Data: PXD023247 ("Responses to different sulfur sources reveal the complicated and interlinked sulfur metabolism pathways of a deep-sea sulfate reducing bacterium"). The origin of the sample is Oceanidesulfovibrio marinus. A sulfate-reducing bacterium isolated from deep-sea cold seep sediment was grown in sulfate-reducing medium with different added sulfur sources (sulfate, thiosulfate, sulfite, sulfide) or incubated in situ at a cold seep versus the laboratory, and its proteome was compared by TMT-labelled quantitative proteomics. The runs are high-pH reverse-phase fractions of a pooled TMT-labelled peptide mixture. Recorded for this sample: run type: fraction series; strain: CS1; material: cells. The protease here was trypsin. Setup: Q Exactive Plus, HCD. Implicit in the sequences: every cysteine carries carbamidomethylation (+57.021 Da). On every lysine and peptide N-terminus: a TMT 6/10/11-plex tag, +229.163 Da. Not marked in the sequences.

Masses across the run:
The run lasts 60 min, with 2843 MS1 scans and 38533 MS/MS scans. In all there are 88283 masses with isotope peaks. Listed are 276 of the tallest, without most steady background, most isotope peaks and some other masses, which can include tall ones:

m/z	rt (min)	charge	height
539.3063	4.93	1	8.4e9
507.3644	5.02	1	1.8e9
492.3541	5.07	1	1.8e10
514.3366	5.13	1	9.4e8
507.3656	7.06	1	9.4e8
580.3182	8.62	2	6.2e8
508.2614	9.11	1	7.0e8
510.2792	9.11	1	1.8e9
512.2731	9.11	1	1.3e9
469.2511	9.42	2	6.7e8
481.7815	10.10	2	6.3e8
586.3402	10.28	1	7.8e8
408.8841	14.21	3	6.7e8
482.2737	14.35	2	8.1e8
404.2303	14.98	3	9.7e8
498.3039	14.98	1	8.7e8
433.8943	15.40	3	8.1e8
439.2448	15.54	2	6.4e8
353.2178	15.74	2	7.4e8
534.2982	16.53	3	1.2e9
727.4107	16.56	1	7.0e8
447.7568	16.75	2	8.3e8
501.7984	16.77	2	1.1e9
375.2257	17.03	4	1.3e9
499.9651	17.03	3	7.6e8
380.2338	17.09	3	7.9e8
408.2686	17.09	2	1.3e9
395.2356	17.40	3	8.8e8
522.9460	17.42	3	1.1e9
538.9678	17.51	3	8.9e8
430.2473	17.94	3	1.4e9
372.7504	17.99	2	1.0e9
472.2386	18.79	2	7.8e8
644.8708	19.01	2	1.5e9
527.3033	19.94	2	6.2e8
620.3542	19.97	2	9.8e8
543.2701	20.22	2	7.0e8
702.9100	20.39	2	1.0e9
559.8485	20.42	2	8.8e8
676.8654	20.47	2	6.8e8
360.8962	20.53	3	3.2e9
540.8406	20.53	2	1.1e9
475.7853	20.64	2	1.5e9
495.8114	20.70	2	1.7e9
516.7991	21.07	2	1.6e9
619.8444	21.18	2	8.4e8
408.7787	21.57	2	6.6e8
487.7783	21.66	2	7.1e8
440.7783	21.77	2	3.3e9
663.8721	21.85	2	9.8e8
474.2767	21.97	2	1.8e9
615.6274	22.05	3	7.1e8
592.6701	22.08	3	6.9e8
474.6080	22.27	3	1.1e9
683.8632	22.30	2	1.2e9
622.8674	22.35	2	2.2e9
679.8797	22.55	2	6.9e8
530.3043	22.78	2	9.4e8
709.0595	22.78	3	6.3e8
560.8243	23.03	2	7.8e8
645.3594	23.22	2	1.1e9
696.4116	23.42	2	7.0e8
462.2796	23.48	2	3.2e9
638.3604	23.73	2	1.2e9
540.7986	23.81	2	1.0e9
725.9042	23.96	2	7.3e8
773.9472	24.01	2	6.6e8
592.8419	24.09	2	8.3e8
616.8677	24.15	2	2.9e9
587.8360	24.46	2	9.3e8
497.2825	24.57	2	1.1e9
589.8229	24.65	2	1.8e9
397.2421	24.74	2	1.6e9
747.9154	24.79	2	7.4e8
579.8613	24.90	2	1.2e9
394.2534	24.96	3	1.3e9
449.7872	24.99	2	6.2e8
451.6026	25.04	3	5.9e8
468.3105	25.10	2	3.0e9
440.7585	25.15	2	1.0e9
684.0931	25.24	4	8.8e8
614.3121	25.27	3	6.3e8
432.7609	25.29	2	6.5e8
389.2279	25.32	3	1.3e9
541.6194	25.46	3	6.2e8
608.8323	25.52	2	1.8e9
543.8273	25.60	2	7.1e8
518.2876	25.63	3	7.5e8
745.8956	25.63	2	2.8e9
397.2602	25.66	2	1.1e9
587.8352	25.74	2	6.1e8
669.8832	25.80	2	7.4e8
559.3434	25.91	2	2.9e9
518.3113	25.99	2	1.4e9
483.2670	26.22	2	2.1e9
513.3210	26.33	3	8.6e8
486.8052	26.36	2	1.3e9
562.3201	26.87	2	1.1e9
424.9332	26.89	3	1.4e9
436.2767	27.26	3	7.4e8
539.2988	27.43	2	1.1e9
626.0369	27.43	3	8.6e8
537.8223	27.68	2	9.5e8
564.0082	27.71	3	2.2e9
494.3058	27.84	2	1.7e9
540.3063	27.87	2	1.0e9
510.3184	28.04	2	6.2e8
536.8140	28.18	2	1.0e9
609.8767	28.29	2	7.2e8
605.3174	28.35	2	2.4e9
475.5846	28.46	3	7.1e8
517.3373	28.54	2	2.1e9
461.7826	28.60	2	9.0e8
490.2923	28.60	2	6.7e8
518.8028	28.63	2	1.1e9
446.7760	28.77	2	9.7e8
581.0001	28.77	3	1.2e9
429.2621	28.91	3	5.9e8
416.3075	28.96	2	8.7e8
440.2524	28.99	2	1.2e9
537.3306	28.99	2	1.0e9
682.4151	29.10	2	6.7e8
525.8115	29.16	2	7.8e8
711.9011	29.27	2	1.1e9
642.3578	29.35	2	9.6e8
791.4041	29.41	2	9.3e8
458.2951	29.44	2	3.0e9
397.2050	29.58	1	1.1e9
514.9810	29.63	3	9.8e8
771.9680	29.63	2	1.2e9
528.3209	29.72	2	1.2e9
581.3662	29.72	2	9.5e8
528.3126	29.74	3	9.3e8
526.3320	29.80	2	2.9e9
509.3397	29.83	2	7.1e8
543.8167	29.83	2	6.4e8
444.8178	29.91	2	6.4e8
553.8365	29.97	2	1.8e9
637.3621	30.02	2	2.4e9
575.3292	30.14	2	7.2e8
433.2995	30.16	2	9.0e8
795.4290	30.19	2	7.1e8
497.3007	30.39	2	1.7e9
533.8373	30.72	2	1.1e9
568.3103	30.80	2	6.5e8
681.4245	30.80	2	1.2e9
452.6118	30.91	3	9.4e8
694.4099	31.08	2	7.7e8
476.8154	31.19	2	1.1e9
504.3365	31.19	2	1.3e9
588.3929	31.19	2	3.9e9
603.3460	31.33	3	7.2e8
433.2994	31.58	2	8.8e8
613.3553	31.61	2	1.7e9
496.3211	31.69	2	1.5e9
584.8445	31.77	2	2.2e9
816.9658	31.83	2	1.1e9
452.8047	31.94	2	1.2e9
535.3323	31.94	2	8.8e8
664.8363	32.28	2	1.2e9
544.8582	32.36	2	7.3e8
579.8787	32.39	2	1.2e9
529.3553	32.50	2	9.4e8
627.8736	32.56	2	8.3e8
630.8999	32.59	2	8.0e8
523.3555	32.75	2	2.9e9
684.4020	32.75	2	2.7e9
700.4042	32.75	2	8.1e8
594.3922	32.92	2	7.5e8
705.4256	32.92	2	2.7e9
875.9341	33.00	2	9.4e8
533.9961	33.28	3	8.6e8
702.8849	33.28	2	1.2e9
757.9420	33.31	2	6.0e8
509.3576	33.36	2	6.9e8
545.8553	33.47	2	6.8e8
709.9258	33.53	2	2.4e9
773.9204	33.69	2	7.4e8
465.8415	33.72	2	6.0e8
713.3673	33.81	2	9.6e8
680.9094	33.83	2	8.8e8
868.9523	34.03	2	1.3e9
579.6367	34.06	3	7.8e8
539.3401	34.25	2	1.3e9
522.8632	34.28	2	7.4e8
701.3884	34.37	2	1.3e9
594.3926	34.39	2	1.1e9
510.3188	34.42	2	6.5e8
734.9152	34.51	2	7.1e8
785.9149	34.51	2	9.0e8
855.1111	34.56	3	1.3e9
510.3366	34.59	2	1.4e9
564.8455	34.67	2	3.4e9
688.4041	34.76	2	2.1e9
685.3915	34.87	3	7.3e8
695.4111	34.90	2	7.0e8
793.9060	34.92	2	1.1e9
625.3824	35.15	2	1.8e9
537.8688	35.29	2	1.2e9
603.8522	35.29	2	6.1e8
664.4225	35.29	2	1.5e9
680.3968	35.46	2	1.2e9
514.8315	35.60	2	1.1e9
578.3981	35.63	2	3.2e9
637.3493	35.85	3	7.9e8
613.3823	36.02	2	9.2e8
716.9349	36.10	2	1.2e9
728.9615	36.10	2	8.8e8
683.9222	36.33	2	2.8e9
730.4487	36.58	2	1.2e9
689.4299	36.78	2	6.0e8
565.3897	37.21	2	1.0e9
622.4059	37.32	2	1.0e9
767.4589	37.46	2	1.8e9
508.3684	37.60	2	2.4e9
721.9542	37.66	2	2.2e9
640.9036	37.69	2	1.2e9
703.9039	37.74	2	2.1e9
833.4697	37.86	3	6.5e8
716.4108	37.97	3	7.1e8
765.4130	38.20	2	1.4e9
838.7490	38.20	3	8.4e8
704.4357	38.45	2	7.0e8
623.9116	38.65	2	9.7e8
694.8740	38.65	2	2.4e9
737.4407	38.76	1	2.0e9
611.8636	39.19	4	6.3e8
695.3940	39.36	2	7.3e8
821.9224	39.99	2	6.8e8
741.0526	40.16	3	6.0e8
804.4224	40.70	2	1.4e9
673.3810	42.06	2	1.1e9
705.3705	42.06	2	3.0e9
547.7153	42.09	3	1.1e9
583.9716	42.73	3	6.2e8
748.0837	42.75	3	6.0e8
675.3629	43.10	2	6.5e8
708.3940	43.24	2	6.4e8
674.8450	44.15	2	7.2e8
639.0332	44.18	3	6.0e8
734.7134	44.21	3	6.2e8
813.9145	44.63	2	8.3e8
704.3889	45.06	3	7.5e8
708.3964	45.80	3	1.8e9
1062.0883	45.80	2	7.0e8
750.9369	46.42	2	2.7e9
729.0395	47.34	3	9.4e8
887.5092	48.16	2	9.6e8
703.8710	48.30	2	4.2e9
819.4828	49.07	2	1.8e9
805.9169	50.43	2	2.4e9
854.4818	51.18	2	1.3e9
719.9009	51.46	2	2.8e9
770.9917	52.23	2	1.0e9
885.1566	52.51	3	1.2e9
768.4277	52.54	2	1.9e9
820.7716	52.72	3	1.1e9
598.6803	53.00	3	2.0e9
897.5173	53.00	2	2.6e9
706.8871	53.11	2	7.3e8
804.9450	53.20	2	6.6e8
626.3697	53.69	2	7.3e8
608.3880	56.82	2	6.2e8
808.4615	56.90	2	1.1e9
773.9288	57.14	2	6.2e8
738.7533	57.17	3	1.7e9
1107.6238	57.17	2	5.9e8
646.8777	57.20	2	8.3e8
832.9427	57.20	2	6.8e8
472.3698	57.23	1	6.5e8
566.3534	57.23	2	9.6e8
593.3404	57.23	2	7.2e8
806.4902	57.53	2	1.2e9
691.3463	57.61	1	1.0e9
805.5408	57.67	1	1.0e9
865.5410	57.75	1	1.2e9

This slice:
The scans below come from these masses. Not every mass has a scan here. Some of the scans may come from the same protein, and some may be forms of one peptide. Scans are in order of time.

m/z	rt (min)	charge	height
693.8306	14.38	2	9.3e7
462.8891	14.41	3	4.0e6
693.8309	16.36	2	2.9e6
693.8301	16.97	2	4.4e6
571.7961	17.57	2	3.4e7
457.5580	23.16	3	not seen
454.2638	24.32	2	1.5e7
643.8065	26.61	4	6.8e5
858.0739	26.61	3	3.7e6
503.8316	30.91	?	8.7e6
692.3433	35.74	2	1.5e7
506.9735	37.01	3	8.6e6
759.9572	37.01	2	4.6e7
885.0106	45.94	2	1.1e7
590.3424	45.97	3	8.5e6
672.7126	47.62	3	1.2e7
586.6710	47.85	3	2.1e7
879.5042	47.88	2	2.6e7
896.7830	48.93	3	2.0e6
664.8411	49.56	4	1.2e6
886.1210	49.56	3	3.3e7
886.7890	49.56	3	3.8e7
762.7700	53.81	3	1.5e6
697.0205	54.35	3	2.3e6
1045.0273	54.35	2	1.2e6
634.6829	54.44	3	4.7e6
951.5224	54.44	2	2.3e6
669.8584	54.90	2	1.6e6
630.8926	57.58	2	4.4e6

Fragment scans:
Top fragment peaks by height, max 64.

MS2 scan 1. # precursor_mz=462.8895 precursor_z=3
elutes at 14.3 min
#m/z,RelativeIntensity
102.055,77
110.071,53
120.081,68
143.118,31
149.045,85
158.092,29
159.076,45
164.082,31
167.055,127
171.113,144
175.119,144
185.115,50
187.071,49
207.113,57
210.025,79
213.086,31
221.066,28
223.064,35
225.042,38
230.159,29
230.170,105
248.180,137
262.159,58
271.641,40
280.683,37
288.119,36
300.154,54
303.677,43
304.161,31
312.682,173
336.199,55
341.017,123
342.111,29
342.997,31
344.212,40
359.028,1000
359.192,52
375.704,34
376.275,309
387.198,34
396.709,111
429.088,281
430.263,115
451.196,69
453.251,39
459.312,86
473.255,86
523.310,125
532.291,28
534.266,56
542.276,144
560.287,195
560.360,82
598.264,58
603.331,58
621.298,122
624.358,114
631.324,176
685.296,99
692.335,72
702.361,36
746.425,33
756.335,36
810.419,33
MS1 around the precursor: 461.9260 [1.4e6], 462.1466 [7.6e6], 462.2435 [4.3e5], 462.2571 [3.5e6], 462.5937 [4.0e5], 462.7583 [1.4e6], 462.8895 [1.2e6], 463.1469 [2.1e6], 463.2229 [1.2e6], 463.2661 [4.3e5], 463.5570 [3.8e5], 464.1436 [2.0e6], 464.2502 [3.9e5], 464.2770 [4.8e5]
Peak labels: 560.29 = b4; 631.32 = b5; 542.28 = b4-H2O; 175.12 = y1; 621.30 = y5-CH4SO; 230.17 = cleaved tag; 685.30 = y5; 473.26 = b3; 102.06 = Imm-E; 692.34 = y6-CH4SO; 451.20 = y3; 120.08 = Imm-F; 603.33 = a5; 598.26 = y4; 534.27 = y4-CH4SO; 344.21 = b2; 702.36 = b6; 288.12 = internal-ESA; 756.34 = y6; 387.20 = y3-CH4SO; 304.16 = y2; 158.09 = y1-NH3; 532.29 = a4
Candidates, best first:
1) GGESAASFM[Oxidation]ER (prob. 0.99)

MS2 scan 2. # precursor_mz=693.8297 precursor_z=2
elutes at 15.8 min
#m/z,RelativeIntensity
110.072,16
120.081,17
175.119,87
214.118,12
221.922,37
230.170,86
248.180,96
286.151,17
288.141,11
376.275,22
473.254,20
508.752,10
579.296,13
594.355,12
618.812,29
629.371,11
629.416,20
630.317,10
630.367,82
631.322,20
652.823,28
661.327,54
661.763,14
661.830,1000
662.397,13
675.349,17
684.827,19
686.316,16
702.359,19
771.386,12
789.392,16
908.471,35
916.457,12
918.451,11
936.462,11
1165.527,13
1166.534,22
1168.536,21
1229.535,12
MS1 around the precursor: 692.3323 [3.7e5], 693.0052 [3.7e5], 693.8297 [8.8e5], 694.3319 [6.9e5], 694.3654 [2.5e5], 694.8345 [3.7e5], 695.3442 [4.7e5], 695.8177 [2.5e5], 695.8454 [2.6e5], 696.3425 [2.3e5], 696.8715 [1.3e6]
Same neutral mass as scan 1, in a different charge state. The peaks in common include that scan's b3, b5, b6 and y1.
Peak labels: 661.83 = p-CH4SO++; 175.12 = y1; 230.17 = cleaved tag; 473.25 = b3; 631.32 = b5; 702.36 = b6; 684.83 = p-H2O++; 286.15 = y2-H2O; 120.08 = Imm-F; 789.39 = b7; 771.39 = b7-H2O; 918.45 = b8-H2O; 936.46 = b8
Candidates, best first:
1) GGESAASFM[Oxidation]ER (prob. 0.90)

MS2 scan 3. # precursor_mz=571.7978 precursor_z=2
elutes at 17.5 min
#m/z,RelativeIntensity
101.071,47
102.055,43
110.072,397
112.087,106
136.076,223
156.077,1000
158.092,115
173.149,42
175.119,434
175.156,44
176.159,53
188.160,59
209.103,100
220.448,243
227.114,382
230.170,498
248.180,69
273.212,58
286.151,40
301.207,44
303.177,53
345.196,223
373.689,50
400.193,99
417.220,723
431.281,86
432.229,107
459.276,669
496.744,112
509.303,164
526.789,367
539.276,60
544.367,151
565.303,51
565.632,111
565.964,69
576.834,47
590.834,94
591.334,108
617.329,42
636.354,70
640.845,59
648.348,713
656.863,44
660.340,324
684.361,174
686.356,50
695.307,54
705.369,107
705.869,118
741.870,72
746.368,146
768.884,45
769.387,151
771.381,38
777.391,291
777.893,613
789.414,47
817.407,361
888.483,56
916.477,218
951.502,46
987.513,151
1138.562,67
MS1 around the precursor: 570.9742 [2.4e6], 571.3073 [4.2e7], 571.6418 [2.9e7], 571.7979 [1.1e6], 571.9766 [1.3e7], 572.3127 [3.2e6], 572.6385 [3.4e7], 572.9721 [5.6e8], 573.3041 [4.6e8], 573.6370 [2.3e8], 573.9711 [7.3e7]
Peak labels: 156.08 = y1; 230.17 = cleaved tag; 110.07 = Imm-H; 227.11 = y2; 817.41 = b5; 916.48 = b6; 987.51 = b7; 746.37 = b4; 209.10 = y2-H2O; 888.48 = a6; 789.41 = a5; 102.06 = Imm-E; 617.33 = b3
Candidates, best first:
1) LNCEAVAH (prob. 0.98)

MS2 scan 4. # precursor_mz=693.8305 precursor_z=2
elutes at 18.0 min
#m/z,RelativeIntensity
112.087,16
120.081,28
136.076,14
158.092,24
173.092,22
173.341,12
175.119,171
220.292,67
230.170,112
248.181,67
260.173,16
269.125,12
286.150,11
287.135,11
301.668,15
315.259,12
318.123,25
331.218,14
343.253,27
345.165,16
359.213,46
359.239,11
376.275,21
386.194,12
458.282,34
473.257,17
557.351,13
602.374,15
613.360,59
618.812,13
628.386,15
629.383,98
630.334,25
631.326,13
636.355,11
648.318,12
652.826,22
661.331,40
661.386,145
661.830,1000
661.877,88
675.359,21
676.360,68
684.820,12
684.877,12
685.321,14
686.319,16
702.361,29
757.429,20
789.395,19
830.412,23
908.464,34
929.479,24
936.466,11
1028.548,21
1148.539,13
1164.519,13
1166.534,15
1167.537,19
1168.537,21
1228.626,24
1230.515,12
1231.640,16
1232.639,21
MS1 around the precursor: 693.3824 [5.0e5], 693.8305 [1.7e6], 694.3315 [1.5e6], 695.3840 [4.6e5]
The same neutral mass as scan 1, in a different charge state, but 4 min later. Recurring here: that scan's b3, b5, b6 and y1.
Peak labels: 661.83 = p-CH4SO++; 175.12 = y1; 230.17 = cleaved tag; 908.46 = a8; 702.36 = b6; 120.08 = Imm-F; 158.09 = y1-NH3; 789.40 = b7; 473.26 = b3; 112.09 = Imm-R-NH3; 685.32 = p-NH3++; 631.33 = b5; 1148.54 = b10-CH4SO; 684.82 = p-H2O++; 287.14 = y2-NH3; 936.47 = b8; 286.15 = y2-H2O
Candidates, best first:
1) GGESAASFM[Oxidation]ER (prob. 0.90)

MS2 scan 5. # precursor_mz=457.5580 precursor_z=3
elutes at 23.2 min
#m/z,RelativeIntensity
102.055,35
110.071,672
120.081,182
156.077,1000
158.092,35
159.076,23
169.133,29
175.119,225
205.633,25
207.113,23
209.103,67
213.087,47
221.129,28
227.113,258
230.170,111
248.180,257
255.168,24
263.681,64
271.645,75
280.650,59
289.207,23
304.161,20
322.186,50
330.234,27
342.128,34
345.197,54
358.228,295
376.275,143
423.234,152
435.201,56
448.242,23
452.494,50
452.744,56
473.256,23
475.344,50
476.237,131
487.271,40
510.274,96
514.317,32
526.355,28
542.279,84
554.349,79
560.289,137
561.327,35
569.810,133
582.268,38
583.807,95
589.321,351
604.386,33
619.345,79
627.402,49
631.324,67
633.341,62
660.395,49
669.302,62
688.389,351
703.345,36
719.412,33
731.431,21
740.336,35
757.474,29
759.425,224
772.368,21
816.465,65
Relative to scan 2, the neutral mass is about 15.99 Da lighter. The peaks in common include that scan's b3, b5 and y1.
Peak labels: 175.12 = y1; 120.08 = Imm-F; 560.29 = b4; 230.17 = cleaved tag; 542.28 = b4-H2O; 631.32 = b5; 669.30 = y5; 435.20 = y3; 582.27 = y4; 158.09 = y1-NH3; 740.34 = y6; 102.06 = Imm-E; 473.26 = b3; 304.16 = y2
Candidates, best first:
1) GGESAASFMER (prob. 0.99)
Apparently also in the isolation window: QPVPDEVK [z=3] - 376.28 = y1; 475.34 = y2; 554.35 = b3; 604.39 = y3; 719.41 = y4; 816.47 = y5

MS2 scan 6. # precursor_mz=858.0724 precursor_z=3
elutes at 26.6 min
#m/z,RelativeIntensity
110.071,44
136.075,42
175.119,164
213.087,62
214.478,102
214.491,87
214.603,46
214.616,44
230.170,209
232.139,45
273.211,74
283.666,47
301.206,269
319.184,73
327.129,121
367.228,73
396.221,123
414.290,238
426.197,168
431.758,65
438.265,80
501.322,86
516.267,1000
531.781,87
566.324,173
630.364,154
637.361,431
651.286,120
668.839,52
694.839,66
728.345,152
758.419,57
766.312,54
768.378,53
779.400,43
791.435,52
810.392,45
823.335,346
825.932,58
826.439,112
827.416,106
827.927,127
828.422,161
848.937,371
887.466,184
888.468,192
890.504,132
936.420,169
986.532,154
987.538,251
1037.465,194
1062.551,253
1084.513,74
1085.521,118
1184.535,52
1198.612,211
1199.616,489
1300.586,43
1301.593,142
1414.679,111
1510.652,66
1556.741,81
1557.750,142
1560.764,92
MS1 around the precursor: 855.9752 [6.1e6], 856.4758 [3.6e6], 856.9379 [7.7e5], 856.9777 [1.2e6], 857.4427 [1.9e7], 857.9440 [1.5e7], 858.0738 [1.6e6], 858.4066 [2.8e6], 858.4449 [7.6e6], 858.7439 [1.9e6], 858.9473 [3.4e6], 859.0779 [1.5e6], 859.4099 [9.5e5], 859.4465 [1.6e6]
Peak labels: 637.36 = b4; 823.34 = y7; 1062.55 = b9; 230.17 = cleaved tag; 1037.47 = y9; 566.32 = b3; 936.42 = y8; 426.20 = internal-PGVGD; 175.12 = y1; 890.50 = b7; 396.22 = b6++; 327.13 = internal-PDN; 651.29 = y5; 531.78 = b9++; 438.27 = b2; 319.18 = b4++; 367.23 = b1; 694.84 = b12++; 1510.65 = y13; 766.31 = y6; 768.38 = b13++; 1184.54 = y10; 791.44 = b6; 283.67 = b3++; 810.39 = b14-NH3++; 110.07 = Imm-H
Candidates, best first:
1) HAQAPGVGDPDNFTLGDCSTQR (prob. 0.99)
Apparently also in the isolation window: ALSEGAEVPDHFGR [z=2] - 232.14 = y2; 414.29 = b2; 501.32 = b3; 516.27 = y4; 630.36 = b4; 728.35 = y6; 758.42 = b6; 827.42 = y7; 887.47 = b7; 986.53 = b8; 1084.51 = y10; 1198.61 = b10; 1300.59 = y12

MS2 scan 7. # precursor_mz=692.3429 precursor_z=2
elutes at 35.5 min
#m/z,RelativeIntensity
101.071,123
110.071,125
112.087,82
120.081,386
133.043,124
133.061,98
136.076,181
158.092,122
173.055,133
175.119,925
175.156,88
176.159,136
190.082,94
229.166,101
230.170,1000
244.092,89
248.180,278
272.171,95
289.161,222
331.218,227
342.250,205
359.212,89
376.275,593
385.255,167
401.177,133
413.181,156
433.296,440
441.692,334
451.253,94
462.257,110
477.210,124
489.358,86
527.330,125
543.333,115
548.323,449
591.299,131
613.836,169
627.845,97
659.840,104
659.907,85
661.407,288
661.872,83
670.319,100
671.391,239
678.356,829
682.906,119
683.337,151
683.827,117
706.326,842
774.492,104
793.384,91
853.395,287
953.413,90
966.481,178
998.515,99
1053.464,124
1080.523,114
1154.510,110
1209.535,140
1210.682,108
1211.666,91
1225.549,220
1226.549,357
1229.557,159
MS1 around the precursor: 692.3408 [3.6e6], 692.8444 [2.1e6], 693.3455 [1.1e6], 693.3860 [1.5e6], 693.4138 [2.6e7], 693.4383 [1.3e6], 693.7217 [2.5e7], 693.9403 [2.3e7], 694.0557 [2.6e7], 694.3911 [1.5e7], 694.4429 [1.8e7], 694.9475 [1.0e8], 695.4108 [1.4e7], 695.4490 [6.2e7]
Peak labels: 230.17 = cleaved tag; 175.12 = y1; 706.33 = b4; 678.36 = y5; 120.08 = Imm-F; 853.40 = b5; 331.22 = b1; 966.48 = b6; 683.34 = p-H2O++; 401.18 = y3-NH3; 591.30 = b3; 1053.46 = y8; 158.09 = y1-NH3; 683.83 = p-NH3++; 1080.52 = b7; 462.26 = b2; 793.38 = y6; 112.09 = Imm-R-NH3
Candidates, best first:
1) TMEDFLNER (prob. 0.99)

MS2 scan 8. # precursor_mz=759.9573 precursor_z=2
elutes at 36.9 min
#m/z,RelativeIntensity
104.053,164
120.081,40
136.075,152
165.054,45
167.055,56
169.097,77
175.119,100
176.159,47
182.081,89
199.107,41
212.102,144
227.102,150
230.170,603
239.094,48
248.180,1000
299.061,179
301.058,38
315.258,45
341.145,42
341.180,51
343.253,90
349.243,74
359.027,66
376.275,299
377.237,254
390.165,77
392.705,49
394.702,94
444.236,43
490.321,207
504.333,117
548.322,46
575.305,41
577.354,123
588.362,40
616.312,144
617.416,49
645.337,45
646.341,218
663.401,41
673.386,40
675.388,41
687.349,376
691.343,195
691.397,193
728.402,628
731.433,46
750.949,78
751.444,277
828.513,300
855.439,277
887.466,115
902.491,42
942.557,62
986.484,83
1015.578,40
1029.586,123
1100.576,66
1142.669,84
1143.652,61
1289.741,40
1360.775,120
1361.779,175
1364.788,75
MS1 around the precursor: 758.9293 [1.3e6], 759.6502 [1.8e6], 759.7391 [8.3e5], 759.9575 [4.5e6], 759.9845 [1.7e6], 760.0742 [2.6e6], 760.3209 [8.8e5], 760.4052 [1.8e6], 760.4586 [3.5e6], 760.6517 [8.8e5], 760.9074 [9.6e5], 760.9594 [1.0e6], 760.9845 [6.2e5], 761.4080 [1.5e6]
Peak labels: 230.17 = cleaved tag; 828.51 = y5; 376.28 = y1; 751.44 = p-NH3++; 377.24 = b1; 490.32 = b2; 691.40 = b4; 1029.59 = y7; 577.35 = b3; 504.33 = y2; 1142.67 = y8; 750.95 = p-H2O++; 349.24 = a1; 942.56 = y6; 617.42 = y3; 902.49 = b6; 663.40 = a4; 120.08 = Imm-F; 673.39 = b4-H2O; 1015.58 = b7
Candidates, best first:
1) FLSNPNLQK (prob. 0.99)

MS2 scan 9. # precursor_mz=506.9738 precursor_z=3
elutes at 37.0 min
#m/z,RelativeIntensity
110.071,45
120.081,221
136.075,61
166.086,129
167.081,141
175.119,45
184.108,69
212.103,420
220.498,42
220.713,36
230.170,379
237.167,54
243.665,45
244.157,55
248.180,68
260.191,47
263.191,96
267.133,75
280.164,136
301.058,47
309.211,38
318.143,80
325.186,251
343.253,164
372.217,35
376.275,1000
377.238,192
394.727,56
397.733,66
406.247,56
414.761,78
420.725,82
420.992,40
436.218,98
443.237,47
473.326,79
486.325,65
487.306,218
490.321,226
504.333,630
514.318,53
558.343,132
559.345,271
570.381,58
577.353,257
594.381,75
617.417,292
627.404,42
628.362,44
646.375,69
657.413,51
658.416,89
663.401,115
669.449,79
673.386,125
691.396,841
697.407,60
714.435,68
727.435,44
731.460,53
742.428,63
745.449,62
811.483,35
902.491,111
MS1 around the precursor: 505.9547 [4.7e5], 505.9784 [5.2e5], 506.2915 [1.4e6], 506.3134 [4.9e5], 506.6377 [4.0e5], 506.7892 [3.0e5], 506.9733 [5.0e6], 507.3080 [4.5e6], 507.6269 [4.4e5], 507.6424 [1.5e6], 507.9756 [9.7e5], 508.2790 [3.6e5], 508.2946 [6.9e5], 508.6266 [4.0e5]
The same neutral mass as scan 8, in a different charge state and at about the same time. Shared peaks include scan 8's b1, b2, b3, b4, b6, y1, y2 and y3.
Peak labels: 376.28 = y1; 691.40 = b4; 504.33 = y2; 212.10 = internal-NP; 230.17 = cleaved tag; 617.42 = y3; 559.35 = b3-H2O; 577.35 = b3; 325.19 = internal-PNL; 490.32 = b2; 120.08 = Imm-F; 487.31 = y2-NH3; 377.24 = b1; 673.39 = b4-H2O; 663.40 = a4; 902.49 = b6; 414.76 = y5++; 184.11 = internal-NP-CO; 714.44 = y4-NH3; 486.33 = y2-H2O; 406.25 = y5-NH3++; 244.16 = y2-NH3++; 731.46 = y4; 309.21 = y3++; 811.48 = y5-NH3
Candidates, best first:
1) FLSNPNLQK (prob. 0.99)

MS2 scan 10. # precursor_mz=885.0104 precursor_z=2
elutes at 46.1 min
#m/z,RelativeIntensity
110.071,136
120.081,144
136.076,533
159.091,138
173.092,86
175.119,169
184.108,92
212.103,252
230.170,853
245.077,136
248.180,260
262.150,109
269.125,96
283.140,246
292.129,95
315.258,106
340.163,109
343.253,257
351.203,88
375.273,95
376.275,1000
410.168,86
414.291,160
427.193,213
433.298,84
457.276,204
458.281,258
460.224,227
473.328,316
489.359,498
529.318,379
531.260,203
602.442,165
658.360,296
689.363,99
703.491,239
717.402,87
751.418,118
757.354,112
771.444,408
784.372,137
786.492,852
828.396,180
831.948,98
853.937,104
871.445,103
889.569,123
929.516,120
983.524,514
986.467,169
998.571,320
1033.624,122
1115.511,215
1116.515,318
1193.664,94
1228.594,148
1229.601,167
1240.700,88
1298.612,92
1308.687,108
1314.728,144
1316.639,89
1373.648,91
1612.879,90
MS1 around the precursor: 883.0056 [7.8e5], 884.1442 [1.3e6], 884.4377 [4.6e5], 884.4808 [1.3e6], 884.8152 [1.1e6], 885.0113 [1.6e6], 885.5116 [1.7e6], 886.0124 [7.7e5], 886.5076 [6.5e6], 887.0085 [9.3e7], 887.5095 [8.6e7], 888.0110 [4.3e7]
Peak labels: 376.28 = y1; 230.17 = cleaved tag; 786.49 = y5; 983.52 = b7; 489.36 = y2; 771.44 = b5; 529.32 = b3; 998.57 = y7; 658.36 = b4; 343.25 = b1; 414.29 = b2; 315.26 = a1; 1240.70 = y9
Candidates, best first:
1) LADELPDPAEIK (prob. 0.99)

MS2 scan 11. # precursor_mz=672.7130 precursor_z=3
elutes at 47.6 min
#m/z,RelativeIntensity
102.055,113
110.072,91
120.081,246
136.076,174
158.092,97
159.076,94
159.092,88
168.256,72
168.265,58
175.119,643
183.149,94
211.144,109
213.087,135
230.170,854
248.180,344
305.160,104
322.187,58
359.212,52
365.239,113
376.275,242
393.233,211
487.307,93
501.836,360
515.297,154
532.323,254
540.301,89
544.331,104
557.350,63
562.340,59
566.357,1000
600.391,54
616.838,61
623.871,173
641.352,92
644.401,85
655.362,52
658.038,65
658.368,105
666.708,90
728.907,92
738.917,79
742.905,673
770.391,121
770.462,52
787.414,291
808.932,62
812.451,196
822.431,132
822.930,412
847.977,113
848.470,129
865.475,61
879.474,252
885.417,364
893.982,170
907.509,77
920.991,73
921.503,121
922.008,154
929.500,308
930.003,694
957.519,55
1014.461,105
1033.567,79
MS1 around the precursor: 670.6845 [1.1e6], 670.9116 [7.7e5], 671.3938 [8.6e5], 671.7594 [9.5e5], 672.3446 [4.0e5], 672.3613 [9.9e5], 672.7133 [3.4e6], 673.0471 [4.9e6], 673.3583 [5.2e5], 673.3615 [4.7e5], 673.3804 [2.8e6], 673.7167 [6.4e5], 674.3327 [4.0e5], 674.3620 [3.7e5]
Peak labels: 566.36 = y7++; 230.17 = cleaved tag; 742.91 = b8++; 175.12 = y1; 885.42 = b5; 501.84 = y6++; 532.32 = y4; 120.08 = Imm-F; 393.23 = b1; 812.45 = y11++; 136.08 = Imm-Y; 623.87 = y8++; 515.30 = y4-NH3; 922.01 = b11++ 13C; 848.47 = b10++ 13C; 921.50 = b11++; 770.39 = b4; 102.06 = Imm-E; 847.98 = b10++; 365.24 = a1; 211.14 = internal-PL; 1014.46 = b6; 305.16 = y2-NH3; 158.09 = y1-NH3; 183.15 = internal-PL-CO; 641.35 = b3; 666.71 = p-H2O+++; 540.30 = b2; 738.92 = y10++; 557.35 = y7-H2O++; 322.19 = y2; 600.39 = internal-ELK
Candidates, best first:
1) YFTEDELKPLFR (prob. 0.99)

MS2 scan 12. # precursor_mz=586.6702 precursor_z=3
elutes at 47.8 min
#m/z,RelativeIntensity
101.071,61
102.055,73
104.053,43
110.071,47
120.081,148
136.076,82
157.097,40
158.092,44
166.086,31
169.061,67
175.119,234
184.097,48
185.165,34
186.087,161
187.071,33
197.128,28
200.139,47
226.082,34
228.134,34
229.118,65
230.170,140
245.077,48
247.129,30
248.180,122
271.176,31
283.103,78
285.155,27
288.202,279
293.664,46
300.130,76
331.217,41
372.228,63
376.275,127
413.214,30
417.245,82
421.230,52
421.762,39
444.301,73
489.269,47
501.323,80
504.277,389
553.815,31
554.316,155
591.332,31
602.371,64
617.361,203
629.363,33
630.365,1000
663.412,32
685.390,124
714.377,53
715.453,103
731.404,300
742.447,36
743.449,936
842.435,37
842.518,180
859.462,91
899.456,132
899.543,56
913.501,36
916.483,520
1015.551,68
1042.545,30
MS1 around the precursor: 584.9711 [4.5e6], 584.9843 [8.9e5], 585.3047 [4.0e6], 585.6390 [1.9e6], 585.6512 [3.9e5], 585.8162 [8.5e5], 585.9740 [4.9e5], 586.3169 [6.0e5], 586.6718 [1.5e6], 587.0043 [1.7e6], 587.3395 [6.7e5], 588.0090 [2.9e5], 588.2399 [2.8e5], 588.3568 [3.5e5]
Peak labels: 630.37 = b4; 743.45 = b5; 916.48 = y8; 504.28 = y4; 731.40 = y6; 288.20 = y2; 175.12 = y1; 617.36 = y5; 842.52 = b6; 186.09 = internal-GQ; 230.17 = cleaved tag; 899.46 = y8-NH3; 715.45 = a5; 859.46 = y7; 417.25 = y3; 501.32 = b3; 300.13 = internal-GQN; 102.06 = Imm-E; 444.30 = b2; 1015.55 = y9; 169.06 = internal-GE-H2O; 602.37 = a4; 101.07 = Imm-Q; 899.54 = b7; 714.38 = y6-NH3; 421.23 = y7-H2O++; 200.14 = internal-NL-CO; 158.09 = y1-NH3; 331.22 = b1; 157.10 = internal-VG; 842.44 = y7-NH3; 228.13 = internal-NL; 187.07 = internal-GE; 271.18 = y2-NH3; 413.21 = internal-GQNL; 285.16 = internal-VGQ
Candidates, best first:
1) TLGELVGQNLSELR (prob. 0.99)

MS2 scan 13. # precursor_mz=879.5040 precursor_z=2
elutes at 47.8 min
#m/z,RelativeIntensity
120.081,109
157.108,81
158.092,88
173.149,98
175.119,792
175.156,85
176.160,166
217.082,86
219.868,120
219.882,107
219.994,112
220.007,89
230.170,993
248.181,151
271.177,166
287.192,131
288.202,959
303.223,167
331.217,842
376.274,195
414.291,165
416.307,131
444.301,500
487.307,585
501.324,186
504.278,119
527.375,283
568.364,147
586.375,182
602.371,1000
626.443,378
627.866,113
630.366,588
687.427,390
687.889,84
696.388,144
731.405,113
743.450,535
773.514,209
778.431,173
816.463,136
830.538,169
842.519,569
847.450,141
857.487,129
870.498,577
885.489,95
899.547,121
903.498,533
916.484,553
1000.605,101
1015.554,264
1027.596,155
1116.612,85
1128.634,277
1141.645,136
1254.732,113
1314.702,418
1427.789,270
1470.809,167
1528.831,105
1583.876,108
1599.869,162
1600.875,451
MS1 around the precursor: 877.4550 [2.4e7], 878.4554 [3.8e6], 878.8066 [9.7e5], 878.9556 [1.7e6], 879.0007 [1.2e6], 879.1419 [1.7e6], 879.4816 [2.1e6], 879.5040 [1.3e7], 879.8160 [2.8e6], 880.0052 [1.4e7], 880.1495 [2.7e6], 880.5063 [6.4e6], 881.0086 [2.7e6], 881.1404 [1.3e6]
The same neutral mass as scan 12, in a different charge state and at about the same time. The peaks in common include that scan's b6, b7, y1, y2, y4, y6, y8 and y9.
Peak labels: 602.37 = a4; 230.17 = cleaved tag; 288.20 = y2; 331.22 = b1; 175.12 = y1; 630.37 = b4; 870.50 = p-H2O++; 842.52 = b6; 916.48 = y8; 743.45 = b5; 444.30 = b2; 1314.70 = y12; 1128.63 = y10; 1427.79 = y13; 1015.55 = y9; 501.32 = b3; 1470.81 = b12; 303.22 = a1; 271.18 = y2-NH3; 1027.60 = b8; 1141.65 = b9; 416.31 = a2; 899.55 = b7; 504.28 = y4; 731.41 = y6; 1254.73 = b10; 1583.88 = b13; 158.09 = y1-NH3; 217.08 = internal-SE; 157.11 = y1-H2O
Candidates, best first:
1) TLGELVGQNLSELR (prob. 0.99)

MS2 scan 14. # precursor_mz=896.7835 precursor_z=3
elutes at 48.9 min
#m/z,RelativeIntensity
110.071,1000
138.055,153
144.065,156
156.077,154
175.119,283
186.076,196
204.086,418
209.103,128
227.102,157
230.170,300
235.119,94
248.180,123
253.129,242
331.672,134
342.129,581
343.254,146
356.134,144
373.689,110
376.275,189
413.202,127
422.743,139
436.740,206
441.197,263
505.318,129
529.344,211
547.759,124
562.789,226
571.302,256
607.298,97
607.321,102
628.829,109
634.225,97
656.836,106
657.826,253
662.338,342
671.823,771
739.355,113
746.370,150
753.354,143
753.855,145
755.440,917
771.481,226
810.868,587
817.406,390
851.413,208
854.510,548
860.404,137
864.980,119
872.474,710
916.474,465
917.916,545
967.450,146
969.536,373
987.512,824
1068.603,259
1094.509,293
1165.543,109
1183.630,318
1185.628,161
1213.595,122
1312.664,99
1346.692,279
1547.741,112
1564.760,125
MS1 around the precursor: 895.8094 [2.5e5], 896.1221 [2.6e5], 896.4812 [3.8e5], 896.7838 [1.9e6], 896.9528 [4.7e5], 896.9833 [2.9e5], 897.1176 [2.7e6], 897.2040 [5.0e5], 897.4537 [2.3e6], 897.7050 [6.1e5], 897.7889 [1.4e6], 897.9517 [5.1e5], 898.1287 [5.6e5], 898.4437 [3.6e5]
Against scan 3, the neutral mass is about 1545.75 Da heavier. Shared peaks include scan 3's b4, b5, b6 and b7.
Peak labels: 110.07 = Imm-H; 755.44 = y7; 987.51 = b7; 671.82 = b9++; 810.87 = b11++; 854.51 = y8; 917.92 = b13++; 916.47 = b6; 817.41 = b5; 969.54 = y9; 1183.63 = y11; 230.17 = cleaved tag; 175.12 = y1; 1346.69 = y12; 441.20 = internal-DVPE; 1068.60 = y10; 562.79 = b8++; 529.34 = y5; 851.41 = y14++; 227.10 = internal-PE; 746.37 = b4; 967.45 = b14++; 343.25 = b1; 753.86 = b10++ 13C; 356.13 = internal-HW[Dioxidation]; 753.35 = b10++; 860.40 = b12++; 209.10 = internal-AH; 1564.76 = y13; 1547.74 = y13-NH3; 1165.54 = b18++; 634.23 = internal-HW[Dioxidation]YD
Candidates, best first:
1) LNCEAVAHW[Dioxidation]YDVDVPEGIALR (prob. 0.90)

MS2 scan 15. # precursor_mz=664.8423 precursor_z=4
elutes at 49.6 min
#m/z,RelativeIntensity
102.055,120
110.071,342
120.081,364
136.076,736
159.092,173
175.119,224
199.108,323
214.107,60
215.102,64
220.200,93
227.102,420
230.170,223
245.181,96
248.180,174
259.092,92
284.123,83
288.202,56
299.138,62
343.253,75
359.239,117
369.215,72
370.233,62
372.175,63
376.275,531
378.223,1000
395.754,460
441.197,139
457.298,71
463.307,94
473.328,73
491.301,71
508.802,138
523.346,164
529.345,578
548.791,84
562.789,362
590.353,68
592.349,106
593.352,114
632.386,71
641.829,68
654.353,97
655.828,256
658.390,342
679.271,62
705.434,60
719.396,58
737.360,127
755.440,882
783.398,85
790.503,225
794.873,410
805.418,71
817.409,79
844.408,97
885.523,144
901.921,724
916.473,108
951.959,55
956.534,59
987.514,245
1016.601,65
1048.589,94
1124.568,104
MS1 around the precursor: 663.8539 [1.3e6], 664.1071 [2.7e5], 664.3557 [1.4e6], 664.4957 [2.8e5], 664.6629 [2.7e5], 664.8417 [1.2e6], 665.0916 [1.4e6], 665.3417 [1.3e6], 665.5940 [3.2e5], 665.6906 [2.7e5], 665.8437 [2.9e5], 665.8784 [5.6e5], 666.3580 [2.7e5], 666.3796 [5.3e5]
Against scan 14, the neutral mass is about 31.99 Da lighter. Recurring here: scan 14's b1, b5, b6, b7, b8++, y1, y5 and y7. Shifted by that mass, divided by the ion's charge: scan 14's b9++ to 655.83, b10++ to 737.36, b11++ to 794.87, b12++ to 844.41, b13++ to 901.92.
Peak labels: 378.22 = y7++; 755.44 = y7; 136.08 = Imm-Y; 901.92 = b13++; 529.35 = y5; 227.10 = internal-PE; 794.87 = b11++; 562.79 = b8++; 110.07 = Imm-H; 658.39 = y6; 199.11 = internal-PE-CO; 655.83 = b9++; 987.51 = b7; 175.12 = y1; 230.17 = cleaved tag; 159.09 = Imm-W; 441.20 = internal-DVPE; 737.36 = b10++; 102.06 = Imm-E; 359.24 = y3; 916.47 = b6; 1124.57 = b8; 844.41 = b12++; 284.12 = internal-PEG; 817.41 = b5; 343.25 = b1; 369.22 = y7-H2O++; 457.30 = b2; 215.10 = internal-DV; 288.20 = y2
Candidates, best first:
1) LNCEAVAHWYDVDVPEGIALR (prob. 0.99)

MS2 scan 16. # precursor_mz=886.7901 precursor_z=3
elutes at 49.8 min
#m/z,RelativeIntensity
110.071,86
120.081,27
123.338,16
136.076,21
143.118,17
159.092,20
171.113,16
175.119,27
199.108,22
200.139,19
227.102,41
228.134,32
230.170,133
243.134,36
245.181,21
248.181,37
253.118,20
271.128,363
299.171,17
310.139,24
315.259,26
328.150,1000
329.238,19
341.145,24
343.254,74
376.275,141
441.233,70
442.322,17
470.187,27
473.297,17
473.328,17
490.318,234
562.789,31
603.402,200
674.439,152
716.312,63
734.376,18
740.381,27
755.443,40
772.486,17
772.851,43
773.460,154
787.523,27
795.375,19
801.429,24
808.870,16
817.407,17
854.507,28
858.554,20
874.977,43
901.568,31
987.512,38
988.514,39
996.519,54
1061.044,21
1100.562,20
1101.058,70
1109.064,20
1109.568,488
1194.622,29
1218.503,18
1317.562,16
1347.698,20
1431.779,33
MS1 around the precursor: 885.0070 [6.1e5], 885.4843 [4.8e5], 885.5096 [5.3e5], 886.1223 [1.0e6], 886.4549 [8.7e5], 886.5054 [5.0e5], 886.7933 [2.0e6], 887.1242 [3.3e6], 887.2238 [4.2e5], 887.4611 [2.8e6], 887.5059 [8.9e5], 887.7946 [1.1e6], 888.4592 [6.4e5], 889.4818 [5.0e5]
Peak labels: 230.17 = cleaved tag; 110.07 = Imm-H; 343.25 = b1; 755.44 = y7; 988.51 = b7 13C; 987.51 = b7; 562.79 = b8++; 854.51 = y8; 175.12 = y1; 315.26 = a1; 136.08 = Imm-Y; 159.09 = Imm-W; 817.41 = b5
Candidates, best first:
1) LNCEAVAHWYDVDVPEGIALR selected as M+2 (prob. 0.60)

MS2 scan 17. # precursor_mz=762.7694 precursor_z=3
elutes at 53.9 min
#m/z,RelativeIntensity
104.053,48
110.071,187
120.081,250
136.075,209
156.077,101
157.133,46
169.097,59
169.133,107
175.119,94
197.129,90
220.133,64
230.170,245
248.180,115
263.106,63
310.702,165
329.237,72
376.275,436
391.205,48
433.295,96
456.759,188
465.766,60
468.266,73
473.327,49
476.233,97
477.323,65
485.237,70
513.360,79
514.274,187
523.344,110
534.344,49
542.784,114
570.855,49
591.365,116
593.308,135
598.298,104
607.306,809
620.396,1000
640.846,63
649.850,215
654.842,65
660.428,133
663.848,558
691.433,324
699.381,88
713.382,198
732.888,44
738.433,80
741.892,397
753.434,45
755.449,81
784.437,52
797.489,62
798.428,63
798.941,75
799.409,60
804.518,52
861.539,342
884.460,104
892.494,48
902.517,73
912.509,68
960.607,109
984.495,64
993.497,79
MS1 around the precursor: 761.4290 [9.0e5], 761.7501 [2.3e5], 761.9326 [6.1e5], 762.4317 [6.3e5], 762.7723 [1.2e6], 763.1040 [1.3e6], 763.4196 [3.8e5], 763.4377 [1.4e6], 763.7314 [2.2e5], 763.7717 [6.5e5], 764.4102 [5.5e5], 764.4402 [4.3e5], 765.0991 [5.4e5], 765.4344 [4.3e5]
Peak labels: 620.40 = y3; 607.31 = b9++; 663.85 = b10++; 376.28 = y1; 741.89 = b12++; 861.54 = y6; 691.43 = y4; 120.08 = Imm-F; 230.17 = cleaved tag; 713.38 = b11++; 456.76 = b6++; 110.07 = Imm-H; 514.27 = b7++; 310.70 = y3++; 660.43 = b4; 542.78 = b8++; 523.34 = y2; 960.61 = y7; 598.30 = b9-H2O++; 513.36 = b3; 329.24 = b1; 912.51 = b6; 654.84 = b10-H2O++; 798.43 = b13++; 797.49 = b5; 169.10 = internal-AP; 804.52 = y5; 732.89 = b12-H2O++
Candidates, best first:
1) VLAFHDN[Deamidated]GELVGLAPFK (prob. 0.99)

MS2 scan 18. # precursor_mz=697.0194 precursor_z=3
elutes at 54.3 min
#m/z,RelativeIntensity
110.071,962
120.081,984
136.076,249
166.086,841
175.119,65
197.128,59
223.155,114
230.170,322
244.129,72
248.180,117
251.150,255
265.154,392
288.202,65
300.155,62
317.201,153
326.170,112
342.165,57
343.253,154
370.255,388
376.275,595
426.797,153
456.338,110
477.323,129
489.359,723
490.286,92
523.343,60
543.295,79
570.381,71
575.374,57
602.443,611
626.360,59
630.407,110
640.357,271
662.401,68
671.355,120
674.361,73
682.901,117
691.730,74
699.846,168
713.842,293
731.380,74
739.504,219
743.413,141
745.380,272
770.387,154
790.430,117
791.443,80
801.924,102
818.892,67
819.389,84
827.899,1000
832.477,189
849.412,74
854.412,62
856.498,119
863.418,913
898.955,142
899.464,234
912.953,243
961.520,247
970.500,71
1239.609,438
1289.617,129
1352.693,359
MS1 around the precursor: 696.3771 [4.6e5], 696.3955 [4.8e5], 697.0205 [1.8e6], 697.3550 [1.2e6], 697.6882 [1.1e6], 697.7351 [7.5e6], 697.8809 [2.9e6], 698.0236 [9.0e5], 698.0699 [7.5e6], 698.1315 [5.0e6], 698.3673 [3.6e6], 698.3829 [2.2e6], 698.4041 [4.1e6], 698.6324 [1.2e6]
Peak labels: 827.90 = b13++; 120.08 = Imm-F; 110.07 = Imm-H; 863.42 = b14++; 166.09 = y1; 265.15 = y2; 230.17 = cleaved tag; 713.84 = b11++; 251.15 = internal-HL; 912.95 = b15++; 899.46 = b6; 770.39 = b12++; 317.20 = b1; 1289.62 = b10; 671.36 = b4; 223.16 = internal-HL-CO; 819.39 = b13-NH3++; 543.30 = b3; 970.50 = b7; 818.89 = b13-H2O++; 300.16 = internal-LDA; 854.41 = b14-H2O++
Candidates, best first:
1) SPEQLDAFGDHLDAVVF (prob. 0.99)

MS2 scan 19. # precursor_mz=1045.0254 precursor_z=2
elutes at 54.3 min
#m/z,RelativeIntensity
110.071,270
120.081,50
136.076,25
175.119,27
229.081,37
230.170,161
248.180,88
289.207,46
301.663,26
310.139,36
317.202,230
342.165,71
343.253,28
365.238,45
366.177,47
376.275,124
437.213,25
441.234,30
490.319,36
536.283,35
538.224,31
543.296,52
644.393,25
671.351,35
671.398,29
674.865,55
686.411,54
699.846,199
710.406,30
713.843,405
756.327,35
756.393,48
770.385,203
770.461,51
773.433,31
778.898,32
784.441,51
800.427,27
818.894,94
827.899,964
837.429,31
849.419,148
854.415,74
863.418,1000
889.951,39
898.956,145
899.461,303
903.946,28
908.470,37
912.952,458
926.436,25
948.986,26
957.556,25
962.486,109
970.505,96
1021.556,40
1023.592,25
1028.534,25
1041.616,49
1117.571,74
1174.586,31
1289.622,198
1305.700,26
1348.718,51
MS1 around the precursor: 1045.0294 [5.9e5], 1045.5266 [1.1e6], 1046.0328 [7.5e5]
Same neutral mass as scan 18, at another charge and at about the same time. Recurring here: scan 18's b6, b7, b10, b11++, b12++, b13++, b14++ and b15++.
Peak labels: 863.42 = b14++; 827.90 = b13++; 912.95 = b15++; 713.84 = b11++; 899.46 = b6; 110.07 = Imm-H; 317.20 = b1; 770.39 = b12++; 1289.62 = b10; 230.17 = cleaved tag; 962.49 = b16++; 970.51 = b7; 818.89 = b13-H2O++; 854.42 = b14-H2O++; 1117.57 = b8; 543.30 = b3; 784.44 = b5; 120.08 = Imm-F; 366.18 = internal-DHL; 289.21 = a1; 671.35 = b4; 1174.59 = b9; 903.95 = b15-H2O++; 800.43 = y7; 437.21 = internal-HLDA
Candidates, best first:
1) SPEQLDAFGDHLDAVVF (prob. 0.99)

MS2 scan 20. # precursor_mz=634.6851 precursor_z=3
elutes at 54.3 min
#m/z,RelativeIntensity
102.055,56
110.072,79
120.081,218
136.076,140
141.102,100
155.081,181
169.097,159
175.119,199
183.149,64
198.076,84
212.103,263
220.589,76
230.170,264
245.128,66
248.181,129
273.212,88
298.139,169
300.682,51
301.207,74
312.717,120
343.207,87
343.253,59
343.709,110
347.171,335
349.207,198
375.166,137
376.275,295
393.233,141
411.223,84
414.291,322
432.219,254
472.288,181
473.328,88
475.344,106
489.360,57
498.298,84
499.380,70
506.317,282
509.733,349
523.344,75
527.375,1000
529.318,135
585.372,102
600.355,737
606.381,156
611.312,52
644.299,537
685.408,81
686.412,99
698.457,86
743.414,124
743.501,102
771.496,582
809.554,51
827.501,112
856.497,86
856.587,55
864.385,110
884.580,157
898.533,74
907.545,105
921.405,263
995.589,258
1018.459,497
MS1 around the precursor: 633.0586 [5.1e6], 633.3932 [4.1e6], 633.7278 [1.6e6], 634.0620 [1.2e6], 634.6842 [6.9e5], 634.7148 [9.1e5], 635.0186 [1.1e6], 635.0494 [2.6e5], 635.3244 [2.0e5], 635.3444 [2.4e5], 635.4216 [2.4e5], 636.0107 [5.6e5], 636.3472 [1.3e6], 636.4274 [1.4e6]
Peak labels: 527.38 = b3; 771.50 = b5; 644.30 = y5; 1018.46 = y9; 509.73 = y9++; 414.29 = b2; 230.17 = cleaved tag; 212.10 = internal-PGG; 921.41 = y8; 432.22 = y3; 120.08 = Imm-F; 175.12 = y1; 155.08 = internal-PG; 884.58 = b6; 136.08 = Imm-Y; 375.17 = internal-PGGY; 864.39 = y7; 743.50 = a5; 273.21 = a1; 301.21 = b1; 499.38 = a3; 245.13 = internal-PF; 102.06 = Imm-E; 856.59 = a6
Candidates, best first:
1) ALIPFLPGGYPDQER (prob. 0.99)
Apparently also in the isolation window: EAVAPPIPAELLPTVR [z=3] - 472.29 = y4; 529.32 = b3; 585.37 = y5; 600.36 = b4; 698.46 = y6; 827.50 = y7; 898.53 = y8; 907.55 = b7; 995.59 = y9

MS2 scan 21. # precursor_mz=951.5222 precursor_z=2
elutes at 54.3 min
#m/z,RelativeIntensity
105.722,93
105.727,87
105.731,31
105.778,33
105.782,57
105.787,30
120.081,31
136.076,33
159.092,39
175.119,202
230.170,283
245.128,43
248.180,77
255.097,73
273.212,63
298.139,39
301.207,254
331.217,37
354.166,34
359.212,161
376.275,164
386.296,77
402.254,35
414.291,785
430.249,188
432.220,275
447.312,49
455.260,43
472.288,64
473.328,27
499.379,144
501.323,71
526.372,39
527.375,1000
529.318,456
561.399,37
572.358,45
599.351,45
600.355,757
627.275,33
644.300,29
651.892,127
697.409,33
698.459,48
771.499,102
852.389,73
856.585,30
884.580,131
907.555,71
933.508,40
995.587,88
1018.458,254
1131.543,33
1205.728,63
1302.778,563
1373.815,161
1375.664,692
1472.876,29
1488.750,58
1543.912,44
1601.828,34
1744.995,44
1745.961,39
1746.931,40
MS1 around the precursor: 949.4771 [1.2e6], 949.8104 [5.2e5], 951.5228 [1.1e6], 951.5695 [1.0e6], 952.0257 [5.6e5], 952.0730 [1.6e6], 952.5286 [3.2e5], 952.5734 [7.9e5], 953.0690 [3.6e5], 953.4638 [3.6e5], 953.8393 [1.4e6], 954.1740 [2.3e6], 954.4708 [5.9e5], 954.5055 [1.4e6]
The same neutral mass as scan 20, at another charge and at about the same time. Shared peaks include scan 20's b2, b3, b5, b6, y1, y3, y5 and y9.
Peak labels: 527.38 = b3; 414.29 = b2; 1375.66 = y12; 230.17 = cleaved tag; 432.22 = y3; 301.21 = b1; 1018.46 = y9; 175.12 = y1; 499.38 = a3; 884.58 = b6; 771.50 = b5; 386.30 = a2; 273.21 = a1; 1488.75 = y13; 245.13 = internal-PF; 1601.83 = y14; 136.08 = Imm-Y; 627.28 = y5-NH3; 1131.54 = y10; 120.08 = Imm-F; 856.59 = a6; 644.30 = y5
Candidates, best first:
1) ALIPFLPGGYPDQER (prob. 0.99)
Apparently also in the isolation window: EAVAPPIPAELLPTVR [z=2] - 430.25 = b2; 472.29 = y4; 529.32 = b3; 600.36 = b4; 697.41 = b5; 698.46 = y6; 995.59 = y9; 1205.73 = y11; 1302.78 = y12; 1373.82 = y13; 1472.88 = y14; 1543.91 = y15

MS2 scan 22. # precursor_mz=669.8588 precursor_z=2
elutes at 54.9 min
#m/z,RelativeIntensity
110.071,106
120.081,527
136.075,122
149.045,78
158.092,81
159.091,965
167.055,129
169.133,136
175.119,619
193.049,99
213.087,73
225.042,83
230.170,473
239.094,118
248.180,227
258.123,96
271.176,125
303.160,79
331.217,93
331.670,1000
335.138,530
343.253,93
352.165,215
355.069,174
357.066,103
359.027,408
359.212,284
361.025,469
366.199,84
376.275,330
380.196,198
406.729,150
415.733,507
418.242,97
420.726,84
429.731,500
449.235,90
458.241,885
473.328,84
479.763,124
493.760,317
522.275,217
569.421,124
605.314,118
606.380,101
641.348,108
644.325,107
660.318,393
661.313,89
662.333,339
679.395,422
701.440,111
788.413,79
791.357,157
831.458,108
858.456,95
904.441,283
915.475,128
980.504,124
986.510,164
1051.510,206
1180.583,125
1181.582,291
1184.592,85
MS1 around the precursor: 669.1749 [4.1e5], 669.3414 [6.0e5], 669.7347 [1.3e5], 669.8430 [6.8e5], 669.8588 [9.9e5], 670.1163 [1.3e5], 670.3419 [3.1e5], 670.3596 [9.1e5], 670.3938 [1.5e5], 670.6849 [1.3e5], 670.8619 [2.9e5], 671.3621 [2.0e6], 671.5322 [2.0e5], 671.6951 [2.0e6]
Peak labels: 159.09 = Imm-W; 175.12 = y1; 120.08 = Imm-F; 230.17 = cleaved tag; 679.40 = y5; 660.32 = b3; 359.21 = b1; 904.44 = b5; 1051.51 = b6; 791.36 = b4; 271.18 = y2-NH3; 980.50 = y7; 418.24 = y3-NH3; 331.22 = a1; 158.09 = y1-NH3
Candidates, best first:
1) EWDMLFLR (prob. 0.99)

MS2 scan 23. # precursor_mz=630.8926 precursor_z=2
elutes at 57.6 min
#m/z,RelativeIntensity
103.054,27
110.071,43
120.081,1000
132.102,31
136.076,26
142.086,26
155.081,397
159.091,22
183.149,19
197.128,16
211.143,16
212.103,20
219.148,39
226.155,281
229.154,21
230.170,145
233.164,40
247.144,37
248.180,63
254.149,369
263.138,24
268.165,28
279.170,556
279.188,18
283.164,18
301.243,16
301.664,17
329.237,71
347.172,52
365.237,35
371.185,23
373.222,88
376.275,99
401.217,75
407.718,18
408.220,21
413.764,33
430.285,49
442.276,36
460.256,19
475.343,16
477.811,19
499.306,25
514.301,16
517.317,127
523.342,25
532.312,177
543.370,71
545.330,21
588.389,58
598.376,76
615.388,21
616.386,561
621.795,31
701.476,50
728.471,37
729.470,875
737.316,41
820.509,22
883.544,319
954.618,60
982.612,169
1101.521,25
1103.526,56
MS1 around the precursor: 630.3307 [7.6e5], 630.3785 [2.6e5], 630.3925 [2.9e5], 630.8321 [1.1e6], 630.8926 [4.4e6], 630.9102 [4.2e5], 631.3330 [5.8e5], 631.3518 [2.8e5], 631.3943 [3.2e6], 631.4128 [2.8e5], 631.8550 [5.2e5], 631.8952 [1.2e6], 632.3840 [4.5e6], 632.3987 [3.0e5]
Peak labels: 120.08 = Imm-F; 729.47 = b5; 616.39 = b4; 279.17 = y2; 155.08 = internal-PG; 254.15 = internal-PGV; 883.54 = b7; 532.31 = y5; 982.61 = b8; 230.17 = cleaved tag; 517.32 = b3; 598.38 = b4-H2O; 401.22 = internal-PGVF; 329.24 = b1; 954.62 = a8; 588.39 = a4; 701.48 = a5; 430.29 = b2; 219.15 = internal-VF-CO; 247.14 = internal-VF; 132.10 = y1; 268.17 = internal-LPG; 499.31 = b3-H2O; 183.15 = internal-LP-CO; 301.24 = a1; 211.14 = internal-LP
Candidates, best first:
1) VTSVLPGVFL (prob. 0.99)

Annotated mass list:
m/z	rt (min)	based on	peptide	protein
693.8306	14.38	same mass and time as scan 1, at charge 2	GGESAASFM[Oxidation]ER	trpA
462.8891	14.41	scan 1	GGESAASFM[Oxidation]ER	trpA
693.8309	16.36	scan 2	GGESAASFM[Oxidation]ER	trpA
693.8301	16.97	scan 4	GGESAASFM[Oxidation]ER	trpA
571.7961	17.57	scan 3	LNCEAVAH	Class I SAM-dependent methyltransferase (A0ABX6NEI6)
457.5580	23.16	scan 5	GGESAASFMER	trpA
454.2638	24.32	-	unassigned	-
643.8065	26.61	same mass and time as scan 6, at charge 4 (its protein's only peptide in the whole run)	HAQAPGVGDPDNFTLGDCSTQR	Histidine phosphatase family protein (A0ABX6NJT8) (rests on one peptide)
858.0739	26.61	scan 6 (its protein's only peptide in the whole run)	HAQAPGVGDPDNFTLGDCSTQR	Histidine phosphatase family protein (A0ABX6NJT8) (rests on one peptide)
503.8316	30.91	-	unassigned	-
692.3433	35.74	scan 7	TMEDFLNER	MCE family protein (A0A6P1ZIE9)
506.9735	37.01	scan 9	FLSNPNLQK	MCE family protein (A0A6P1ZIE9)
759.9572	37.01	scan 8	FLSNPNLQK	MCE family protein (A0A6P1ZIE9)
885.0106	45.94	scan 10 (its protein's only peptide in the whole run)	LADELPDPAEIK	HTH marR-type domain-containing protein (A0A6P1ZCS6) (rests on one peptide)
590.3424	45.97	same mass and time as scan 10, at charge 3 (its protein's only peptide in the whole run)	LADELPDPAEIK	HTH marR-type domain-containing protein (A0A6P1ZCS6) (rests on one peptide)
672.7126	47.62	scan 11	YFTEDELKPLFR	Class I SAM-dependent methyltransferase (A0ABX6NEI6)
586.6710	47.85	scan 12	TLGELVGQNLSELR	MCE family protein (A0A6P1ZIE9)
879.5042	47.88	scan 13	TLGELVGQNLSELR	MCE family protein (A0A6P1ZIE9)
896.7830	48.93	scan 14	LNCEAVAHW[Dioxidation]YDVDVPEGIALR	Class I SAM-dependent methyltransferase (A0ABX6NEI6)
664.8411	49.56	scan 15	LNCEAVAHWYDVDVPEGIALR	Class I SAM-dependent methyltransferase (A0ABX6NEI6)
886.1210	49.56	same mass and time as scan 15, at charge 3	LNCEAVAHWYDVDVPEGIALR	Class I SAM-dependent methyltransferase (A0ABX6NEI6)
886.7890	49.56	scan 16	LNCEAVAHWYDVDVPEGIALR selected as M+2 (uncertain)	Class I SAM-dependent methyltransferase (A0ABX6NEI6), if the peptide is right
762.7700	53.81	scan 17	VLAFHDN[Deamidated]GELVGLAPFK	GNAT family N-acetyltransferase (A0ABX6NLT7)
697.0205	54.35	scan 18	SPEQLDAFGDHLDAVVF	trpA
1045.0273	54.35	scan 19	SPEQLDAFGDHLDAVVF	trpA
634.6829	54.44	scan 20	ALIPFLPGGYPDQER	trpA
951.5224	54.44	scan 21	ALIPFLPGGYPDQER	trpA
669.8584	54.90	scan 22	EWDMLFLR	GNAT family N-acetyltransferase (A0ABX6NLT7)
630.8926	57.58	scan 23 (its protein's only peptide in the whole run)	VTSVLPGVFL	Class II fructose-bisphosphate aldolase (A0A6P1ZFB1) (rests on one peptide)

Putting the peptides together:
- Scans 1, 2, 4, 5, 18, 19, 20 and 21: 3 peptides of Tryptophan synthase alpha chain (trpA, A0ABX6NH40). These scans cover residues 20-34, 217-233 and 243-253 of its 255 residues.
- Scans 3, 11, 14 and 15: 3 peptides of Class I SAM-dependent methyltransferase (E8L03_08670, A0ABX6NEI6). These scans cover residues 96-116 and 159-170 of its 268 residues. Scan 16 may belong here too.
- Scans 7, 8, 9, 12 and 13: 3 peptides of MCE family protein (DQK91_08325, A0A6P1ZIE9). These scans cover residues 99-107, 214-227 and 291-299 of its 385 residues.
- Scans 17 and 22: 2 peptides of GNAT family N-acetyltransferase (E8L03_01640, A0ABX6NLT7). These scans cover residues 421-437 and 482-489 of its 746 residues.